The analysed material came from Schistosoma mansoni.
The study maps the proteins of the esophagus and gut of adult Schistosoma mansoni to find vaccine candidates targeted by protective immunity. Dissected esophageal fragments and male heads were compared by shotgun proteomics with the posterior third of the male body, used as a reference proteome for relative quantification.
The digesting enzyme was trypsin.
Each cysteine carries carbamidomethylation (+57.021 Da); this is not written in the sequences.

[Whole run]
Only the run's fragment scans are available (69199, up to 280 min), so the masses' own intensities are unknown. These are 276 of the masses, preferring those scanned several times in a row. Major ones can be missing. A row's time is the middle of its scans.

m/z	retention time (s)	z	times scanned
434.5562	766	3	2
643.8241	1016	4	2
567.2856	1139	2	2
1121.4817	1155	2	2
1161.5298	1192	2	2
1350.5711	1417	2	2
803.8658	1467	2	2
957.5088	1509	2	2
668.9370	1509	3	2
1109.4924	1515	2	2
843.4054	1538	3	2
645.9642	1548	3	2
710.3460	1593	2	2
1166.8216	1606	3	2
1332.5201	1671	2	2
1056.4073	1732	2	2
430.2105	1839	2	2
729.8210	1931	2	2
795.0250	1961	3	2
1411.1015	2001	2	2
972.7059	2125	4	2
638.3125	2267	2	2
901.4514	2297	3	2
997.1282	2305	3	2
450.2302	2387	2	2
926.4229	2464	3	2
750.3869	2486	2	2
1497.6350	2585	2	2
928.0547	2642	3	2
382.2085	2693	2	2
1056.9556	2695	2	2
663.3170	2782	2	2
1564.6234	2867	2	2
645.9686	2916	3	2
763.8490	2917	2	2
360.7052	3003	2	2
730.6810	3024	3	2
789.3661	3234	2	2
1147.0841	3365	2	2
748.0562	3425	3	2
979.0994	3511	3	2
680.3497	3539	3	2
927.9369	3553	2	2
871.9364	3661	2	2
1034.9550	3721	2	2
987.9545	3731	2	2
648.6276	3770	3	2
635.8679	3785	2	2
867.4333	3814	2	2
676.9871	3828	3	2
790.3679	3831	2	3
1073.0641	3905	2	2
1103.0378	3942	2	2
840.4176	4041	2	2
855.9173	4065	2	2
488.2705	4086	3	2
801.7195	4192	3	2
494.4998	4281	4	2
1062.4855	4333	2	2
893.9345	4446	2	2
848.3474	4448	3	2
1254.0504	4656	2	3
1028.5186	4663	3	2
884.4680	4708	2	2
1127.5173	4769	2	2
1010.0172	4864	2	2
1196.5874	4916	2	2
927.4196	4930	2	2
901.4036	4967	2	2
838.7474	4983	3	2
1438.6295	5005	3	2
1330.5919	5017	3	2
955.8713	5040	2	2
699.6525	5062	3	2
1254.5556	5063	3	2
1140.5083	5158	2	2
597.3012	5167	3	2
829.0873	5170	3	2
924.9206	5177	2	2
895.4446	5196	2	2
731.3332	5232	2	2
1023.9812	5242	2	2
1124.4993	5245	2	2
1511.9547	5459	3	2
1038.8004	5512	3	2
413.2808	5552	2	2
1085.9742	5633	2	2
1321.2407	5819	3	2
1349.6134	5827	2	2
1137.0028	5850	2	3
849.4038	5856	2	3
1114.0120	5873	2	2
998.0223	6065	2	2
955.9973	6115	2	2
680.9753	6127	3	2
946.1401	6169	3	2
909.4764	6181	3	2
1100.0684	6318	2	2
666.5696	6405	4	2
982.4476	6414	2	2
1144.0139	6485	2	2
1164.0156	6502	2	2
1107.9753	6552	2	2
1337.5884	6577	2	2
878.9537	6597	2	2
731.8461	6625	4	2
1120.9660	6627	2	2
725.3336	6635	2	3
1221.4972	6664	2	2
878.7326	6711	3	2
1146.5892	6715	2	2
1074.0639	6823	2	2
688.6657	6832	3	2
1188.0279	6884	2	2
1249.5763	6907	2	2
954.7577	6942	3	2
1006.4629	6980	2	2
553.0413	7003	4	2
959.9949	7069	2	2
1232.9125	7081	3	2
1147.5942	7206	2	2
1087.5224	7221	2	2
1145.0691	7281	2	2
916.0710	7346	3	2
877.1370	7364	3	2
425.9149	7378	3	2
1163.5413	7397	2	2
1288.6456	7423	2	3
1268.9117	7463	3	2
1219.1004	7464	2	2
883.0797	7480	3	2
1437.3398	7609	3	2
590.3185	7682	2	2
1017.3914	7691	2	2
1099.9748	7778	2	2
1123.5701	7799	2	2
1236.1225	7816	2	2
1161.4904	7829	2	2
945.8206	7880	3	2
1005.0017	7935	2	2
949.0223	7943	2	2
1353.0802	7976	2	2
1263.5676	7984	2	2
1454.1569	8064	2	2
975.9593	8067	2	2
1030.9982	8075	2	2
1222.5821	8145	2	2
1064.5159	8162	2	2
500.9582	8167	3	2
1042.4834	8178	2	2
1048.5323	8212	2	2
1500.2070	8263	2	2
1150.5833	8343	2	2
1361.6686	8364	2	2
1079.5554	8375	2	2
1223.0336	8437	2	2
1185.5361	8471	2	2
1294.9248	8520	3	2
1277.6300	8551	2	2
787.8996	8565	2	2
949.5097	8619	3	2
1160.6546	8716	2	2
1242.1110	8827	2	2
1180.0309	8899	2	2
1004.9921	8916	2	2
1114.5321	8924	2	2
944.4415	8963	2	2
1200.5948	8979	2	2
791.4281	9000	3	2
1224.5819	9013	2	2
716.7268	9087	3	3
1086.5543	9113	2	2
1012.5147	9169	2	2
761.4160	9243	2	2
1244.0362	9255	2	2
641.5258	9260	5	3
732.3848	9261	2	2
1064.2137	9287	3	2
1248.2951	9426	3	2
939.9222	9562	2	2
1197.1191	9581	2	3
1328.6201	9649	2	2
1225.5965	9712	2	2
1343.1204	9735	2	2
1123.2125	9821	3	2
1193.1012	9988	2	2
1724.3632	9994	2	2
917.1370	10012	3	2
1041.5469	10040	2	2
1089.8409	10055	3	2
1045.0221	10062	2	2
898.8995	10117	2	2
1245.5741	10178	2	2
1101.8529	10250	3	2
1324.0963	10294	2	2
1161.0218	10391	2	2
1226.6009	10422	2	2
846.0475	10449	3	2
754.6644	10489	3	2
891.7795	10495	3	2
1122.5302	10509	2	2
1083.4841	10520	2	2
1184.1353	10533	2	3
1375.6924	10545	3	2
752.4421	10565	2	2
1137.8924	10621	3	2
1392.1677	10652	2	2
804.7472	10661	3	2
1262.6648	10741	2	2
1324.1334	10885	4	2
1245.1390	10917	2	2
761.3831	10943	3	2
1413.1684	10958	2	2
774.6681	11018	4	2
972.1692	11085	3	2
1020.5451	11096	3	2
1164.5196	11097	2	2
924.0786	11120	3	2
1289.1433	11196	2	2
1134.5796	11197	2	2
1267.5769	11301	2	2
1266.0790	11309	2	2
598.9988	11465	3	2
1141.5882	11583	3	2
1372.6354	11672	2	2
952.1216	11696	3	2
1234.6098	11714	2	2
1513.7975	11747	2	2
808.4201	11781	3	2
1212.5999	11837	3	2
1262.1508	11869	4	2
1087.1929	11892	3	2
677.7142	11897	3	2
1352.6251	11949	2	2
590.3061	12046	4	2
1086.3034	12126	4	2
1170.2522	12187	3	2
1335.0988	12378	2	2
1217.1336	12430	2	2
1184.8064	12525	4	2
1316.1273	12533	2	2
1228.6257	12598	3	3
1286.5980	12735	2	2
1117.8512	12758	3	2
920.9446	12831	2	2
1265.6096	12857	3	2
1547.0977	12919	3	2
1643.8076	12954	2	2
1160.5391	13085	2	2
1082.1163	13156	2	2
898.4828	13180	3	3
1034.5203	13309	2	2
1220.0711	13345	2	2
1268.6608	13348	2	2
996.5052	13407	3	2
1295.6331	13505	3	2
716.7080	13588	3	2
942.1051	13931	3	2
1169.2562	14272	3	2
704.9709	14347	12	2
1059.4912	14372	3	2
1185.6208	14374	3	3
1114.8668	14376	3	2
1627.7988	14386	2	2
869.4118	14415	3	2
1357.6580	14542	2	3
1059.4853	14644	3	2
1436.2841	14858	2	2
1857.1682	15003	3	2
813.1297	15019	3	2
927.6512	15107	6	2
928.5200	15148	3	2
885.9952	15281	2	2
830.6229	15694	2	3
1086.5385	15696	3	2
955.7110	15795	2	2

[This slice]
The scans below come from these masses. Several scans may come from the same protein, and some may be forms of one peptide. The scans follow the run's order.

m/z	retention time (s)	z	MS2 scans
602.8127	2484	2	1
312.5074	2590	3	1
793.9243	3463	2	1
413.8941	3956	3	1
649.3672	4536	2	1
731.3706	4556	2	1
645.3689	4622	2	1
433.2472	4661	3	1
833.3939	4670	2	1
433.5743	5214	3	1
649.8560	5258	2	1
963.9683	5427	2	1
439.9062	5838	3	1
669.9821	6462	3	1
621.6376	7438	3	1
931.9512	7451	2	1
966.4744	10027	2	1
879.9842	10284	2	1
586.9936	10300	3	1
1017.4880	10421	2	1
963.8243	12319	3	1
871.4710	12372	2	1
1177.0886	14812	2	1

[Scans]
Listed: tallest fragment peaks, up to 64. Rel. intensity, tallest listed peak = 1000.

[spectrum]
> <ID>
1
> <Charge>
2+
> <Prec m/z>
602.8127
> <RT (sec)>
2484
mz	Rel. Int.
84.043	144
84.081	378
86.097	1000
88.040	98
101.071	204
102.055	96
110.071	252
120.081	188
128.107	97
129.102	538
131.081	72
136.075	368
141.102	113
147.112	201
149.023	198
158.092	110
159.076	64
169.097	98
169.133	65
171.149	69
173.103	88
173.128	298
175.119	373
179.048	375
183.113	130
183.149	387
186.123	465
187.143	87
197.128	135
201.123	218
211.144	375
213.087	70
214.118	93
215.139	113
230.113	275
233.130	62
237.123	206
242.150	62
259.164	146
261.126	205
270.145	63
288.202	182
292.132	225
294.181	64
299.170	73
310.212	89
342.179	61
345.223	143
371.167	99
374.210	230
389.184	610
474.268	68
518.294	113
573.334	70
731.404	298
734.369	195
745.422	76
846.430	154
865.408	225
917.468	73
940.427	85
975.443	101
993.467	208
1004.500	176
Fragment matches:
  175.119 y1
  345.223 y3
  474.268 y4
  573.334 y5
  731.404 y7
  846.430 y8
  917.468 y9
  1004.500 y10
  201.123 b2
  158.092 y1-NH3
  183.113 b2-H2O
  270.145 b3-H2O
  173.128 a2
  86.097 imm. L/I
  88.040 imm. D
  102.055 imm. E
Proposed sequence: VTSADGTVEIGR [99%]
Likely co-fragmented peptide: NVQMSETEIR (2+), giving b2 214.118, y2 288.202, b3 342.179, y4 518.294, y6 734.369, y7 865.408, y8 993.467

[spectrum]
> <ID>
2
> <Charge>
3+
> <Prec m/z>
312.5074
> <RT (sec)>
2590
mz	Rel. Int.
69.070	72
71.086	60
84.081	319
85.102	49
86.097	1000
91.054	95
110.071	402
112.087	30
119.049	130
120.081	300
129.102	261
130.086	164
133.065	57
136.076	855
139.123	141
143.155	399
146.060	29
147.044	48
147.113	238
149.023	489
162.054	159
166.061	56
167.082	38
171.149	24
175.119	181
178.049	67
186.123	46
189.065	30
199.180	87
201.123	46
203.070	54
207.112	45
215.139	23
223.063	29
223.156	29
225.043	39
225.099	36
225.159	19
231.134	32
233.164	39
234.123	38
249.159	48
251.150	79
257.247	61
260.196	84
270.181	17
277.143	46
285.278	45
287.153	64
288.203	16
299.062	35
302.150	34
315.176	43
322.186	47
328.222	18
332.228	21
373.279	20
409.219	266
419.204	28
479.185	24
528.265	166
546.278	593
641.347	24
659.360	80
Fragment matches:
  175.119 y1
  322.186 y2
  409.219 y3
  546.278 y4
  659.360 y5
  528.265 y4-H2O
  641.347 y5-H2O
  249.159 a2
  223.156 int. LH-CO
  225.099 int. HS
  251.150 int. LH
  86.097 imm. L/I
  110.071 imm. H
  112.087 imm. R-NH3
  120.081 imm. F
  136.076 imm. Y
Proposed sequence: YILHSFR [99%]

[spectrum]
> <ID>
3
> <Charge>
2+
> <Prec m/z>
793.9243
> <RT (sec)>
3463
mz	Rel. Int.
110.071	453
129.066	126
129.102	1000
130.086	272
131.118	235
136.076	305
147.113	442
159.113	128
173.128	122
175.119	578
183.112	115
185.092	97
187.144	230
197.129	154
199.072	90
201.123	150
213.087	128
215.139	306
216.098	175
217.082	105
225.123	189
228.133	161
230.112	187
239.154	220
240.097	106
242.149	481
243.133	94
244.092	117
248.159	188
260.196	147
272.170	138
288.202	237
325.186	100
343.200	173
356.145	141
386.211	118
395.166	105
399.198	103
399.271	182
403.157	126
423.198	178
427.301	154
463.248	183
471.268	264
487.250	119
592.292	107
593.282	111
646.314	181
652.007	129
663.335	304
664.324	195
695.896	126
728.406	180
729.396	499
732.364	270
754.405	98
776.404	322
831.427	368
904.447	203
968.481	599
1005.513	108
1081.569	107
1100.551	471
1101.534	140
Fragment matches:
  175.119 y1
  732.364 y7
  831.427 y8
  968.481 y9
  1081.569 y10
  242.149 b2
  343.200 b3
  225.123 b2-NH3
  325.186 b3-H2O
  463.248 b8-NH3^2
  110.071 imm. H
  136.076 imm. Y
Proposed sequence: IQTYIHVSNGEAVR [90%]

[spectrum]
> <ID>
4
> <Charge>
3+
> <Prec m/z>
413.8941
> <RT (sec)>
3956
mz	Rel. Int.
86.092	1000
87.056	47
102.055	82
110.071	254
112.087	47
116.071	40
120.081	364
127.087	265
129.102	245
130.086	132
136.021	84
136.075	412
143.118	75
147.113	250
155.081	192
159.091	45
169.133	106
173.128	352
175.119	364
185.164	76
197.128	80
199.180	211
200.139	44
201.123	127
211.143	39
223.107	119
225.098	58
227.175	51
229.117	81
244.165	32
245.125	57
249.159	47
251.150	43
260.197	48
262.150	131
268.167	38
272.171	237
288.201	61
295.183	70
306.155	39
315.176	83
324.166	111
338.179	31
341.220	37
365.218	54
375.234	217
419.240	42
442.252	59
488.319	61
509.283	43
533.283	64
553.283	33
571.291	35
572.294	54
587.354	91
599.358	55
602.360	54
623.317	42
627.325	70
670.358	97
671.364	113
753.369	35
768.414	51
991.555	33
Fragment matches:
  175.119 y1
  262.150 y2
  375.234 y3
  488.319 y4
  324.166 b3
  623.317 b6
  533.283 b10^2
  245.125 y2-NH3
  599.358 y5-H2O
  306.155 b3-H2O
  419.240 b4-H2O
  102.055 imm. E
  110.071 imm. H
  112.087 imm. R-NH3
Proposed sequence: VSHIADELLSR [99%]

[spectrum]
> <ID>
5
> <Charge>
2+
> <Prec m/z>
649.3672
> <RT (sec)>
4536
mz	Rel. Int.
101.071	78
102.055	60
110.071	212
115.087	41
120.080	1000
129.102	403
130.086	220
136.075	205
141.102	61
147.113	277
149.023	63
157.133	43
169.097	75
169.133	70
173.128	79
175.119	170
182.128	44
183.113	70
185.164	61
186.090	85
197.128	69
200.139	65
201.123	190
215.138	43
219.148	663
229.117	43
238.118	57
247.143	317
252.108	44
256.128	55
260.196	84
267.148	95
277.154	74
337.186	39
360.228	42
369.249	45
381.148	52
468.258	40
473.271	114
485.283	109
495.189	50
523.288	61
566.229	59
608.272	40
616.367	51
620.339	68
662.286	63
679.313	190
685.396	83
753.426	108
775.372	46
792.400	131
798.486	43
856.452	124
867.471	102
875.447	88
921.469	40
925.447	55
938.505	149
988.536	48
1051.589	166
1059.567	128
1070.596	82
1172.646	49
Fragment matches:
  147.113 y1
  260.196 y2
  616.367 y5
  753.426 y6
  867.471 y7
  938.505 y8
  1051.589 y9
  247.143 b2
  360.228 b3
  925.447 b8
  129.102 y1-H2O
  130.086 y1-NH3
  921.469 y8-NH3
  219.148 a2
  201.123 int. DL-CO
  229.117 int. DL
  252.108 int. NH
  381.148 int. HQD
  101.071 imm. Q
  110.071 imm. H
  120.080 imm. F
Proposed sequence: FVLANHQDLLK [99%]

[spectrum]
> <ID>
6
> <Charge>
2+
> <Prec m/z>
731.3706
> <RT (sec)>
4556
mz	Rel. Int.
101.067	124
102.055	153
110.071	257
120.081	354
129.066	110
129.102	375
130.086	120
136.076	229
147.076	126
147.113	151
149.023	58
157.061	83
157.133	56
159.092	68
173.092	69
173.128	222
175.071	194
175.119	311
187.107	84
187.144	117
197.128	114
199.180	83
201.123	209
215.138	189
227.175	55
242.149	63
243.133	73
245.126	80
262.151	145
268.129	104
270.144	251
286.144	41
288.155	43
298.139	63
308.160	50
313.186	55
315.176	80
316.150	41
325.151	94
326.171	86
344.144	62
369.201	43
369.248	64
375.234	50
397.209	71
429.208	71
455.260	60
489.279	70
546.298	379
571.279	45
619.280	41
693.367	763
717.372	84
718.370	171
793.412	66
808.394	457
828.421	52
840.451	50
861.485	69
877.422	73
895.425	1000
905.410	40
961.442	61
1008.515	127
Fragment matches:
  175.119 y1
  262.151 y2
  489.279 y5
  344.144 b3
  245.126 y2-NH3
  187.107 a2
  316.150 a3
  102.055 imm. E
Proposed sequence: DVELIM[Oxidation]QQAGVSR [65%]; or none of these [35%]

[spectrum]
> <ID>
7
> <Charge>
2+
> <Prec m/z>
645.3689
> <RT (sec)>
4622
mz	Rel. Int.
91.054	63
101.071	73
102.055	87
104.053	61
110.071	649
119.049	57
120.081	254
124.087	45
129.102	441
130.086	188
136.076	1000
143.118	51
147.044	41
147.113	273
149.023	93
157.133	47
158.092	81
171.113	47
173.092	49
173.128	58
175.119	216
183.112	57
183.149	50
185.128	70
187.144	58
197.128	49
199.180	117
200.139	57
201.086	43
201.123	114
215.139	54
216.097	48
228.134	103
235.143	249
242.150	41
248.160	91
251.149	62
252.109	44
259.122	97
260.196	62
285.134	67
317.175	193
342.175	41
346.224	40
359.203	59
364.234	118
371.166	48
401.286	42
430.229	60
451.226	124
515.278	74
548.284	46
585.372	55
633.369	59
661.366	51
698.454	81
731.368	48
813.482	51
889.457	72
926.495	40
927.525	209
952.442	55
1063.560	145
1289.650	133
Fragment matches:
  147.113 y1
  260.196 y2
  926.495 y7
  1063.560 y8
  364.234 b3
  129.102 y1-H2O
  130.086 y1-NH3
  346.224 b3-H2O
  199.180 a2
  102.055 imm. E
  110.071 imm. H
  120.081 imm. F
Proposed sequence: IIHFEKDFLK [90%]

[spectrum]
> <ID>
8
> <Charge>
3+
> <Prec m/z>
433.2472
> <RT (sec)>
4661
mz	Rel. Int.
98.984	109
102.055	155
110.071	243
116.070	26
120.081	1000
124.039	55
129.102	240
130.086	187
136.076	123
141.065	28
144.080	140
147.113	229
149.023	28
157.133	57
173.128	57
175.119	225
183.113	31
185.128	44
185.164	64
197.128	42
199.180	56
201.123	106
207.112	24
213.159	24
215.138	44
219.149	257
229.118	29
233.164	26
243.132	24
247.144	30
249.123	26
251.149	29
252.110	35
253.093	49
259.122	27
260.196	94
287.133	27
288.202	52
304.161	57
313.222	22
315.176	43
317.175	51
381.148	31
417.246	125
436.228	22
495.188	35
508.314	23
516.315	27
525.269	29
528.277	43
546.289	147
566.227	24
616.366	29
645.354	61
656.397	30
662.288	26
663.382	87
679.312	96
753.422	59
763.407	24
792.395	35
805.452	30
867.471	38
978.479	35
Same neutral mass as scan 5, in a different charge state, but 2 min later. Shared peaks include that scan's b2, y1, y2, y5, y6 and y7.
Fragment matches:
  147.113 y1
  260.196 y2
  616.366 y5
  753.422 y6
  867.471 y7
  247.144 b2
  129.102 y1-H2O
  130.086 y1-NH3
  528.277 b5-NH3
  219.149 a2
  157.133 int. LA-CO
  185.128 int. LA
  185.164 int. VL-CO
  201.123 int. DL-CO
  213.159 int. VL
  229.118 int. DL
  252.110 int. NH
  436.228 int. LANH
  110.071 imm. H
  120.081 imm. F
Proposed sequence: FVLANHQDLLK [99%]

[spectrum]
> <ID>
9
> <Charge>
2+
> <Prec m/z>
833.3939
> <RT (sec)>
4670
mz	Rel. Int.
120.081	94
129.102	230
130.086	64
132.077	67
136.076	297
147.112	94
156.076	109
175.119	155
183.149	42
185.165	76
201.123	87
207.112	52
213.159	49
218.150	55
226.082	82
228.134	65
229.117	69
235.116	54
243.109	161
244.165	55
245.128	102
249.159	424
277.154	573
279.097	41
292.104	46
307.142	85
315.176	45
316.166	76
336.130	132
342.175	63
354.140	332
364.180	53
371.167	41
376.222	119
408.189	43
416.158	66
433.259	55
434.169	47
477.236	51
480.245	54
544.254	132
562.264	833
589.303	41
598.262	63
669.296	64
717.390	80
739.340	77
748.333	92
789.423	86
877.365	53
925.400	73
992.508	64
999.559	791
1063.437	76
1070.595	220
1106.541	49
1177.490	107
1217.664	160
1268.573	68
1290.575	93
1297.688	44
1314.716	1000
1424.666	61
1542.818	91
Fragment matches:
  147.112 y1
  307.142 y2
  408.189 y3
  562.264 y5
  748.333 y7
  877.365 y8
  1063.437 y10
  1177.490 y11
  1290.575 y12
  277.154 b2
  376.222 b3
  789.423 b7
  129.102 y1-H2O
  130.086 y1-NH3
  544.254 y5-H2O
  249.159 a2
  416.158 int. PGTC
  136.076 imm. Y
Proposed sequence: YLVINADEGEPGTCK [99%]

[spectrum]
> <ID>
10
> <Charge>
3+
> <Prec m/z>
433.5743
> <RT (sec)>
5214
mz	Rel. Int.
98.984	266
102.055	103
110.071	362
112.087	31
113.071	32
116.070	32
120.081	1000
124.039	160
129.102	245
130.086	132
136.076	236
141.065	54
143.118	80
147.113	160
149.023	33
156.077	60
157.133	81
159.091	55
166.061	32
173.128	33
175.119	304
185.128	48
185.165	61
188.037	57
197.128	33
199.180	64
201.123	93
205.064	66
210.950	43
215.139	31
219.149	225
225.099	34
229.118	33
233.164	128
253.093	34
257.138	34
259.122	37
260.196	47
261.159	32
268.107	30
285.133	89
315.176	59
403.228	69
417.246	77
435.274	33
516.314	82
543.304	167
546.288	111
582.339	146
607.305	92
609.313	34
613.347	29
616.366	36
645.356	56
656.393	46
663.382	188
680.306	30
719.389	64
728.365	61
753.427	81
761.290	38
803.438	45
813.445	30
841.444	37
Fragment matches:
  147.113 y1
  260.196 y2
  616.366 y5
  753.427 y6
  546.288 b5
  129.102 y1-H2O
  130.086 y1-NH3
  219.149 a2
  110.071 imm. H
  120.081 imm. F
Proposed sequence: FVLAN[Deamidated]HQDLLK [35%]; or none of these [65%]

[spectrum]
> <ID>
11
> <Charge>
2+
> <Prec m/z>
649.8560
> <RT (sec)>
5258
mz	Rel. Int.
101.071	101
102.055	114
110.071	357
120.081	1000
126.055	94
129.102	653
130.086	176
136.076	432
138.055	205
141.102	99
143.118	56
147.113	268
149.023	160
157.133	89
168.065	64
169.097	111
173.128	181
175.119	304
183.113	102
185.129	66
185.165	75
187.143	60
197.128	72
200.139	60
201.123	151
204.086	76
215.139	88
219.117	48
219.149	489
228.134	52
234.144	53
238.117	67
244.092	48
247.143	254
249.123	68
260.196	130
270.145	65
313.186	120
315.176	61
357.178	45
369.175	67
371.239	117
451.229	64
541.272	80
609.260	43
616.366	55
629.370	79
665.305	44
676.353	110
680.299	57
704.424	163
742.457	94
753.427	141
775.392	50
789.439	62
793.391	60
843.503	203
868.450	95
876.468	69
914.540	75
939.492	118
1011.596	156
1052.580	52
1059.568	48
Relative to scan 5, the neutral mass is about 0.98 Da heavier. Recurring here: that scan's b2, y1, y2, y5 and y6. Moved by the same mass: scan 5's y7 to 868.450, y8 to 939.492, y9 to 1052.580.
Fragment matches:
  147.113 y1
  260.196 y2
  616.366 y5
  753.427 y6
  868.450 y7
  939.492 y8
  1052.580 y9
  247.143 b2
  129.102 y1-H2O
  130.086 y1-NH3
  793.391 b7-H2O
  219.149 a2
  357.178 int. QDL
  101.071 imm. Q
  110.071 imm. H
  120.081 imm. F
Proposed sequence: FVLAN[Deamidated]HQDLLK [99%]

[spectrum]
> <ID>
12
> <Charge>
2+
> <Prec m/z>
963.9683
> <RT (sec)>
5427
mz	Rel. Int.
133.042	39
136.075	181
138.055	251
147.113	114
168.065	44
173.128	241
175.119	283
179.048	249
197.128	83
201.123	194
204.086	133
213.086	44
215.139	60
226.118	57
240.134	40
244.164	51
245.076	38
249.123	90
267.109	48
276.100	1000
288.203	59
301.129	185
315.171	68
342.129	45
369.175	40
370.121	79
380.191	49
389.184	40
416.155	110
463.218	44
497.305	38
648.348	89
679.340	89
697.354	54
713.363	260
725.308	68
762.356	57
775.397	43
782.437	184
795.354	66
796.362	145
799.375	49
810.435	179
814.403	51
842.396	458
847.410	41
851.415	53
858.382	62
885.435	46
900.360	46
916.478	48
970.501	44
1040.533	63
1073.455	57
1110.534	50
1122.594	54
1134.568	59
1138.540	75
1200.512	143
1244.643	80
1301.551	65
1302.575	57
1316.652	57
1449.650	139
Fragment matches:
  179.048 y1
  276.100 y2
  389.184 y3
  463.218 b4
  713.363 b6
  842.396 b7
  814.403 a7
  380.191 int. ELH
  133.042 imm. C(cam)
  136.075 imm. Y
Proposed sequence: YGIELHEPPKAESSIPC [90%]

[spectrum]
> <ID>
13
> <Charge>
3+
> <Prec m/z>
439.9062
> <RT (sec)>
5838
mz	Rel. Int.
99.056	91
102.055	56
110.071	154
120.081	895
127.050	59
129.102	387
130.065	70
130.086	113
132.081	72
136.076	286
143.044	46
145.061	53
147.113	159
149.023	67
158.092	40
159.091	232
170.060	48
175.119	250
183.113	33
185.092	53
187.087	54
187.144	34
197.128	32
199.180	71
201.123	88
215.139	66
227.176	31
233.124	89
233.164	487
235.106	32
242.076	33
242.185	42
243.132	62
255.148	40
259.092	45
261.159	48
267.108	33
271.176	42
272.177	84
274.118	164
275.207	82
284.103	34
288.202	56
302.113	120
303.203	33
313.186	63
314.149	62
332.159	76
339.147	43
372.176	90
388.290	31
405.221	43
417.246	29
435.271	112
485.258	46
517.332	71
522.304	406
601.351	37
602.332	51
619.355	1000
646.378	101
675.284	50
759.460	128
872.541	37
Fragment matches:
  147.113 y1
  275.207 y2
  388.290 y3
  517.332 y4
  646.378 y5
  759.460 y6
  872.541 y7
  145.061 b2
  129.102 y1-H2O
  130.086 y1-NH3
  127.050 b2-H2O
  242.076 b3-H2O
  102.055 imm. E
  159.091 imm. W
Proposed sequence: GSDWIIEEIKK [90%]

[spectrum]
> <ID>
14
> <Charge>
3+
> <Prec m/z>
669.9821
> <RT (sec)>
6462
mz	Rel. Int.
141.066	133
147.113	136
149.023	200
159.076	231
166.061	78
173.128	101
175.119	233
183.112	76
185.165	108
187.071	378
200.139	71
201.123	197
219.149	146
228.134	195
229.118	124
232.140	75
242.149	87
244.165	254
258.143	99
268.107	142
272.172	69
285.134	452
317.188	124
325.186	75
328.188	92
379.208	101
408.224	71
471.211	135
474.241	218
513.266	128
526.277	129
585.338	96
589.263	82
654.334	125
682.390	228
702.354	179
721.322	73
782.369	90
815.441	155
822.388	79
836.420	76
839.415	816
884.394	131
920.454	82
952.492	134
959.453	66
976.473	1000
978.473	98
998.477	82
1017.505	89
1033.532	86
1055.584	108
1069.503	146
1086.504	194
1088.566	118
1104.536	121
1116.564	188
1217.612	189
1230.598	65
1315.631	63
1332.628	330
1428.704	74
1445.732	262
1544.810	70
Fragment matches:
  175.119 y1
  474.241 y4
  589.263 y5
  702.354 y6
  815.441 y7
  408.224 y7^2
  952.492 y8
  1230.598 y10
  219.149 a2
Proposed sequence: VFSGCNLDYHILDGNQR [90%]
Likely co-fragmented peptide: VYELRPDGSVIVPPGGNLK (3+), giving y1 147.113, y6 585.338, y7 682.390, b9 1017.505, b10 1116.564

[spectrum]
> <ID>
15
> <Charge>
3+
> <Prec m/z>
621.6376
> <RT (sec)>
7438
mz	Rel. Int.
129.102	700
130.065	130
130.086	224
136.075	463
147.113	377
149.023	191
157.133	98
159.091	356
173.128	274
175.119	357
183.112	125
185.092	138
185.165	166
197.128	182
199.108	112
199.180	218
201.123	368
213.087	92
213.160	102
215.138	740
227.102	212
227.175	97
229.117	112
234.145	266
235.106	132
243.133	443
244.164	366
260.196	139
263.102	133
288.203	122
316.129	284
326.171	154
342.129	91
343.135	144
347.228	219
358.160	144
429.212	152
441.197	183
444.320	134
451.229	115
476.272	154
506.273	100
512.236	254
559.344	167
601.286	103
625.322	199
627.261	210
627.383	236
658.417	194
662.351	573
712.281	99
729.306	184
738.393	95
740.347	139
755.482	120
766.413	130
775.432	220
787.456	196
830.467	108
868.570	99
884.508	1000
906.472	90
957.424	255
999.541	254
Fragment matches:
  147.113 y1
  234.145 y2
  347.228 y3
  476.272 y4
  662.351 y5
  775.432 y6
  906.472 y7
  729.306 b7
  957.424 b9
  601.286 b11^2
  129.102 y1-H2O
  130.086 y1-NH3
  712.281 b7-NH3
  358.160 int. DEI
  429.212 int. IWE
  159.091 imm. W
Proposed sequence: GNANKDEIDMIWEISK [99%]

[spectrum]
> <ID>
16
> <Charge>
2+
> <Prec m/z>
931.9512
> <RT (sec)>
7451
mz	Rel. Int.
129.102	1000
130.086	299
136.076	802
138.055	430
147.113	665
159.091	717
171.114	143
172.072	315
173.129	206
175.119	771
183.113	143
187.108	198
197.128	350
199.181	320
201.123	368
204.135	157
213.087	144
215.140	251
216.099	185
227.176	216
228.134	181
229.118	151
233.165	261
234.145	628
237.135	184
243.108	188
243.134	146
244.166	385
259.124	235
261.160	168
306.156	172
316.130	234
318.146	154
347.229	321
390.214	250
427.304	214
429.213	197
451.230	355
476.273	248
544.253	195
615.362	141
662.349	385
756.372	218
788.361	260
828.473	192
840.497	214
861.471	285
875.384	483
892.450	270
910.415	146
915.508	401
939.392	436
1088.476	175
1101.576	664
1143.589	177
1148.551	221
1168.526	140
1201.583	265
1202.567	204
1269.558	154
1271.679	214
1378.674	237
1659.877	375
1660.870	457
Same neutral mass as scan 15, in a different charge state and at about the same time. The peaks in common include scan 15's y1, y2, y3, y4 and y5.
Fragment matches:
  147.113 y1
  234.145 y2
  347.229 y3
  476.273 y4
  662.349 y5
  1378.674 y11
  172.072 b2
  243.108 b3
  1088.476 b10
  129.102 y1-H2O
  130.086 y1-NH3
  429.213 int. IWE
  159.091 imm. W
Proposed sequence: GNANKDEIDMIWEISK [99%]

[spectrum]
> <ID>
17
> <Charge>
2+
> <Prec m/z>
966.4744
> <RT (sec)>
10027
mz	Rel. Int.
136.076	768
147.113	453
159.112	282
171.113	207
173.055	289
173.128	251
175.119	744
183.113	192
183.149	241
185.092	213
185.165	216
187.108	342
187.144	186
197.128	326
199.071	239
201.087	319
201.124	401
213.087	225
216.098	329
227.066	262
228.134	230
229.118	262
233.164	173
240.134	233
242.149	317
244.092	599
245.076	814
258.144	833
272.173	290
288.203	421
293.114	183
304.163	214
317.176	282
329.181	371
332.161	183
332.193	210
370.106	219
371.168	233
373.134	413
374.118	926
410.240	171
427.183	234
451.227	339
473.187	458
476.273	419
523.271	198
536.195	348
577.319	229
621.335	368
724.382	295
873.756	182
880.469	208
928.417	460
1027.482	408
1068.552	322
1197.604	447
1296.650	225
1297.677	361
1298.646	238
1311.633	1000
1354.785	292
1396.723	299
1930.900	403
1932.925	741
Fragment matches:
  147.113 y1
  476.273 y4
  577.319 y5
  724.382 y6
  880.469 y8
  1068.552 y10
  1197.604 y11
  1296.650 y12
  173.055 b2
  244.092 b3
  373.134 b4
  536.195 b5
  216.098 a3
  240.134 int. TGV-H2O
  258.144 int. TGV
  304.163 int. GVF
  136.076 imm. Y
Proposed sequence: DGAEYVVESTGVFTTIDK with an M+1 precursor [90%]

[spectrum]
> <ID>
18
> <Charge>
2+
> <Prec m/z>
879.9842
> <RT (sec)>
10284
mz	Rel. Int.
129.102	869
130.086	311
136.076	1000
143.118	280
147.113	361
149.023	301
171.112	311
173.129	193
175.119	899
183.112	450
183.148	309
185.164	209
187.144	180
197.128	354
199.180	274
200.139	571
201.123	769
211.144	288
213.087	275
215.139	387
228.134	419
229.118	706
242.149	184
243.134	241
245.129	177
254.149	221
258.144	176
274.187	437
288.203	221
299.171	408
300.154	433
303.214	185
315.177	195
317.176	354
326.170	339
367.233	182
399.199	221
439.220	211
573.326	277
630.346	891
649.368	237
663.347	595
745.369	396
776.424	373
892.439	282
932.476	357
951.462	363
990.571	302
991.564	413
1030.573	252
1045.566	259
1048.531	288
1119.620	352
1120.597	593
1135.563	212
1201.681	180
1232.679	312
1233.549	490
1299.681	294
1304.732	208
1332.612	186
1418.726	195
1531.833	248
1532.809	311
Fragment matches:
  175.119 y1
  274.187 y2
  663.347 y5
  776.424 y6
  990.571 y8
  1119.620 y9
  1232.679 y10
  1418.726 y12
  1531.833 y13
  228.134 b2
  439.220 b4-NH3
  200.139 a2
  300.154 int. IDA
  136.076 imm. Y
Proposed sequence: QVIDAIETILPYEVR [99%]

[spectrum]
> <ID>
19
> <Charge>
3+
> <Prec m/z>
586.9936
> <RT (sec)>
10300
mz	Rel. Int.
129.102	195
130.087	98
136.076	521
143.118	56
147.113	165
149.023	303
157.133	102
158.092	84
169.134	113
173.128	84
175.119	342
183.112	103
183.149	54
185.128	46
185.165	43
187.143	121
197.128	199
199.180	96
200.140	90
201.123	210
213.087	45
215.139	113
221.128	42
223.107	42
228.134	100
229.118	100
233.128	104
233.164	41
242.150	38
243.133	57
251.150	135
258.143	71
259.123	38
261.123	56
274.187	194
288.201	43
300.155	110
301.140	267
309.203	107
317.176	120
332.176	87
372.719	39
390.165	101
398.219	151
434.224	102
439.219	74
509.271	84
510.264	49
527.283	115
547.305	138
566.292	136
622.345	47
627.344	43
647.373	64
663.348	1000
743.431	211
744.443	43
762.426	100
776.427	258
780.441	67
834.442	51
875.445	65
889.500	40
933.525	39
Same neutral mass as scan 18, in a different charge state and at about the same time. Shared peaks include that scan's b2, y1, y2, y5 and y6.
Fragment matches:
  175.119 y1
  274.187 y2
  566.292 y4
  663.348 y5
  332.176 y5^2
  776.427 y6
  228.134 b2
  527.283 b5
  158.092 y1-NH3
  439.219 b4-NH3
  509.271 b5-H2O
  200.140 a2
  157.133 int. AI-CO
  185.128 int. AI
  187.143 int. TI-CO
  197.128 int. TI-H2O
  201.123 int. ID-CO
  215.139 int. TI
  229.118 int. ID
  233.128 int. PY-CO
  243.133 int. IE
  261.123 int. PY
  300.155 int. IDA
  390.165 int. PYE
  136.076 imm. Y
Proposed sequence: QVIDAIETILPYEVR [99%]

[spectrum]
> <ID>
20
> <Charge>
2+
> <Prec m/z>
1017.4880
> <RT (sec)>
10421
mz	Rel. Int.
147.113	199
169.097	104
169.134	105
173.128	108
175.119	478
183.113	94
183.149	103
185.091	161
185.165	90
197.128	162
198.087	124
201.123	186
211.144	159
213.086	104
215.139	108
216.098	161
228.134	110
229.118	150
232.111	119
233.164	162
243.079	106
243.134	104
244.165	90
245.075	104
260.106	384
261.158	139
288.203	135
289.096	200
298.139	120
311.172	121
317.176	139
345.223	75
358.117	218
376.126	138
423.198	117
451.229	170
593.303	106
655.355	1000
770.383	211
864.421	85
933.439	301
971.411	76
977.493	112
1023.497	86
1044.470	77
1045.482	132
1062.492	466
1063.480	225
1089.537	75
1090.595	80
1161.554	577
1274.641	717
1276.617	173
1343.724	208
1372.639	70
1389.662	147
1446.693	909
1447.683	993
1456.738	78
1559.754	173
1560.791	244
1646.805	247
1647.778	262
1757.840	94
Fragment matches:
  175.119 y1
  288.203 y2
  345.223 y3
  655.355 y5
  770.383 y6
  933.439 y7
  1062.492 y8
  1161.554 y9
  1274.641 y10
  1389.662 y11
  1446.693 y12
  1559.754 y13
  1646.805 y14
  260.106 b2
  1044.470 y8-H2O
  1372.639 y11-NH3
  1757.840 y15-NH3
  232.111 a2
  173.128 int. SI-CO
  183.113 int. SI-H2O
  198.087 int. QS-H2O
  201.123 int. SI
  216.098 int. QS
  229.118 int. DL
  289.096 int. CQ
  358.117 int. CQS-H2O
  376.126 int. CQS
Proposed sequence: VCQSIGDLVEYDYFGLR [99%]

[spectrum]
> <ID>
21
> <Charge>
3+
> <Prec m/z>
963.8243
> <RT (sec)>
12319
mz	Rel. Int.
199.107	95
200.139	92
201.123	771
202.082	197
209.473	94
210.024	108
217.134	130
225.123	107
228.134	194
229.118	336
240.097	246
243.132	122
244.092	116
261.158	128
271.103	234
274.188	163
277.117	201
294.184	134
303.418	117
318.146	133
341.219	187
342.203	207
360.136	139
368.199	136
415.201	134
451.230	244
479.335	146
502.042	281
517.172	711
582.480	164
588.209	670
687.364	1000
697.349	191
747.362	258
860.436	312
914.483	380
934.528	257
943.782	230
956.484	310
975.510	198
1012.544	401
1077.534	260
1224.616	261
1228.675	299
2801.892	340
Fragment matches: -
Proposed sequence: not identified

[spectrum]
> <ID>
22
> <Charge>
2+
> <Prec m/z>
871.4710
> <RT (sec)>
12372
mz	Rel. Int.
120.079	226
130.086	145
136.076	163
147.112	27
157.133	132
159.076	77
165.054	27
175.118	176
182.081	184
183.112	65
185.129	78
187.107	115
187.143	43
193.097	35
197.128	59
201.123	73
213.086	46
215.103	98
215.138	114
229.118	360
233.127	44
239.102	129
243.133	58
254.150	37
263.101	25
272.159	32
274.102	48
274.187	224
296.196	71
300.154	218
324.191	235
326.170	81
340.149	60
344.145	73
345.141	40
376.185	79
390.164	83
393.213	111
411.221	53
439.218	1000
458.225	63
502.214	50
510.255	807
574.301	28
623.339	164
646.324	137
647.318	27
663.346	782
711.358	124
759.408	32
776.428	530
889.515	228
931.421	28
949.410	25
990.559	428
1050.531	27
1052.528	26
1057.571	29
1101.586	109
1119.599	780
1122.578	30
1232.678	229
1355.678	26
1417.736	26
Against scan 18, the neutral mass is about 17.03 Da lighter. The peaks in common include scan 18's y1, y2, y5, y6, y8, y9 and y10.
Fragment matches:
  175.118 y1
  274.187 y2
  663.346 y5
  776.428 y6
  889.515 y7
  990.559 y8
  1119.599 y9
  1232.678 y10
  324.191 b3
  439.218 b4
  510.255 b5
  623.339 b6
  646.324 y5-NH3
  759.408 y6-NH3
  1101.586 y9-H2O
  193.097 b2-H2O
  183.112 a2
  296.196 a3
  411.221 a4
  157.133 int. AI-CO
  185.129 int. AI
  187.143 int. TI-CO
  197.128 int. TI-H2O
  201.123 int. ID-CO
  215.138 int. TI
  229.118 int. ID
  243.133 int. IE
  300.154 int. IDA
  390.164 int. PYE
  136.076 imm. Y
Proposed sequence: [Gln->pyro-Glu]-QVIDAIETILPYEVR [99%]

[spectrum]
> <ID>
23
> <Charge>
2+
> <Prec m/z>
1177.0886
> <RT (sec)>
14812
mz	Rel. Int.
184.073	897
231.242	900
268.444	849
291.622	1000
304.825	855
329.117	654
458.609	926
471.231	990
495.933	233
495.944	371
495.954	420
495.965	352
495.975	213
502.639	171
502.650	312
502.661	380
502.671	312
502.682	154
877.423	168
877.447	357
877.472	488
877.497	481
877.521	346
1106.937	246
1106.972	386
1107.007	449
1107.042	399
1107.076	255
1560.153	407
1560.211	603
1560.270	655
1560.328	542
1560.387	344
Fragment matches: -
Proposed sequence: no reliable match

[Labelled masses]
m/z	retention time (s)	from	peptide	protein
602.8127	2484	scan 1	VTSADGTVEIGR	Phospholipid scramblase (A0A5K4FA55)
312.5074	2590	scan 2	YILHSFR	FERM domain-containing protein (A0A5K4F9X8)
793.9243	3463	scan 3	IQTYIHVSNGEAVR	FERM domain-containing protein (A0A5K4F9X8)
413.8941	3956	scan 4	VSHIADELLSR	Putative nascent polypeptide associated complex alpha subunit (Nac alpha) (G4VGM8)
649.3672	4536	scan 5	FVLANHQDLLK	ATP synthase subunit alpha (G4VLJ0)
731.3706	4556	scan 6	DVELIM[Oxidation]QQAGVSR (uncertain)	Putative nascent polypeptide associated complex alpha subunit (Nac alpha) (G4VGM8), if the peptide is right
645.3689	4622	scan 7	IIHFEKDFLK	ATP synthase subunit alpha (G4VLJ0)
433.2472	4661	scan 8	FVLANHQDLLK	ATP synthase subunit alpha (G4VLJ0)
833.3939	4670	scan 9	YLVINADEGEPGTCK	NADH dehydrogenase [ubiquinone] flavoprotein 1, mitochondrial (A0A3Q0KC95)
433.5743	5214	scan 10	FVLAN[Deamidated]HQDLLK (only a guess)	ATP synthase subunit alpha (G4VLJ0), if the peptide is right
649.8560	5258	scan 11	FVLAN[Deamidated]HQDLLK	ATP synthase subunit alpha (G4VLJ0)
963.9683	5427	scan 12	YGIELHEPPKAESSIPC	NADH dehydrogenase [ubiquinone] flavoprotein 1, mitochondrial (A0A3Q0KC95)
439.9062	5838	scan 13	GSDWIIEEIKK	NADH dehydrogenase [ubiquinone] flavoprotein 1, mitochondrial (A0A3Q0KC95)
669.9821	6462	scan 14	VFSGCNLDYHILDGNQR	Phospholipid scramblase (A0A5K4FA55)
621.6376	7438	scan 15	GNANKDEIDMIWEISK	NADH dehydrogenase [ubiquinone] flavoprotein 1, mitochondrial (A0A3Q0KC95)
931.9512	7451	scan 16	GNANKDEIDMIWEISK	NADH dehydrogenase [ubiquinone] flavoprotein 1, mitochondrial (A0A3Q0KC95)
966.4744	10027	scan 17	DGAEYVVESTGVFTTIDK with an M+1 precursor	Glyceraldehyde-3-phosphate dehydrogenase (P20287)
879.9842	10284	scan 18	QVIDAIETILPYEVR	Phospholipid scramblase (A0A5K4FA55)
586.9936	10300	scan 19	QVIDAIETILPYEVR	Phospholipid scramblase (A0A5K4FA55)
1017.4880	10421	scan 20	VCQSIGDLVEYDYFGLR	FERM domain-containing protein (A0A5K4F9X8)
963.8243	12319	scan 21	unknown	-
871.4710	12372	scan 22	[Gln->pyro-Glu]-QVIDAIETILPYEVR	Phospholipid scramblase (A0A5K4FA55)
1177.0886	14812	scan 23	unknown	-

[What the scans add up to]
- Scans 1, 14, 18, 19 and 22: 3 peptides of Phospholipid scramblase (A0A5K4FA55). These scans cover residues 26-40, 127-143 and 167-178 of its 231 residues.
- Scans 2, 3 and 20: 3 peptides of FERM domain-containing protein (A0A5K4F9X8). These scans cover residues 71-87, 392-398 and 660-673 of its 810 residues.
- Scans 5, 7, 8 and 11: 2 peptides of ATP synthase subunit alpha (G4VLJ0). These scans cover residues 496-516 of its 547 residues. Scan 10 may belong here too.
- Scans 9, 12, 13, 15 and 16: 4 peptides of NADH dehydrogenase [ubiquinone] flavoprotein 1, mitochondrial (A0A3Q0KC95). These scans cover residues 78-88, 118-132, 408-423 and 459-475 of its 475 residues.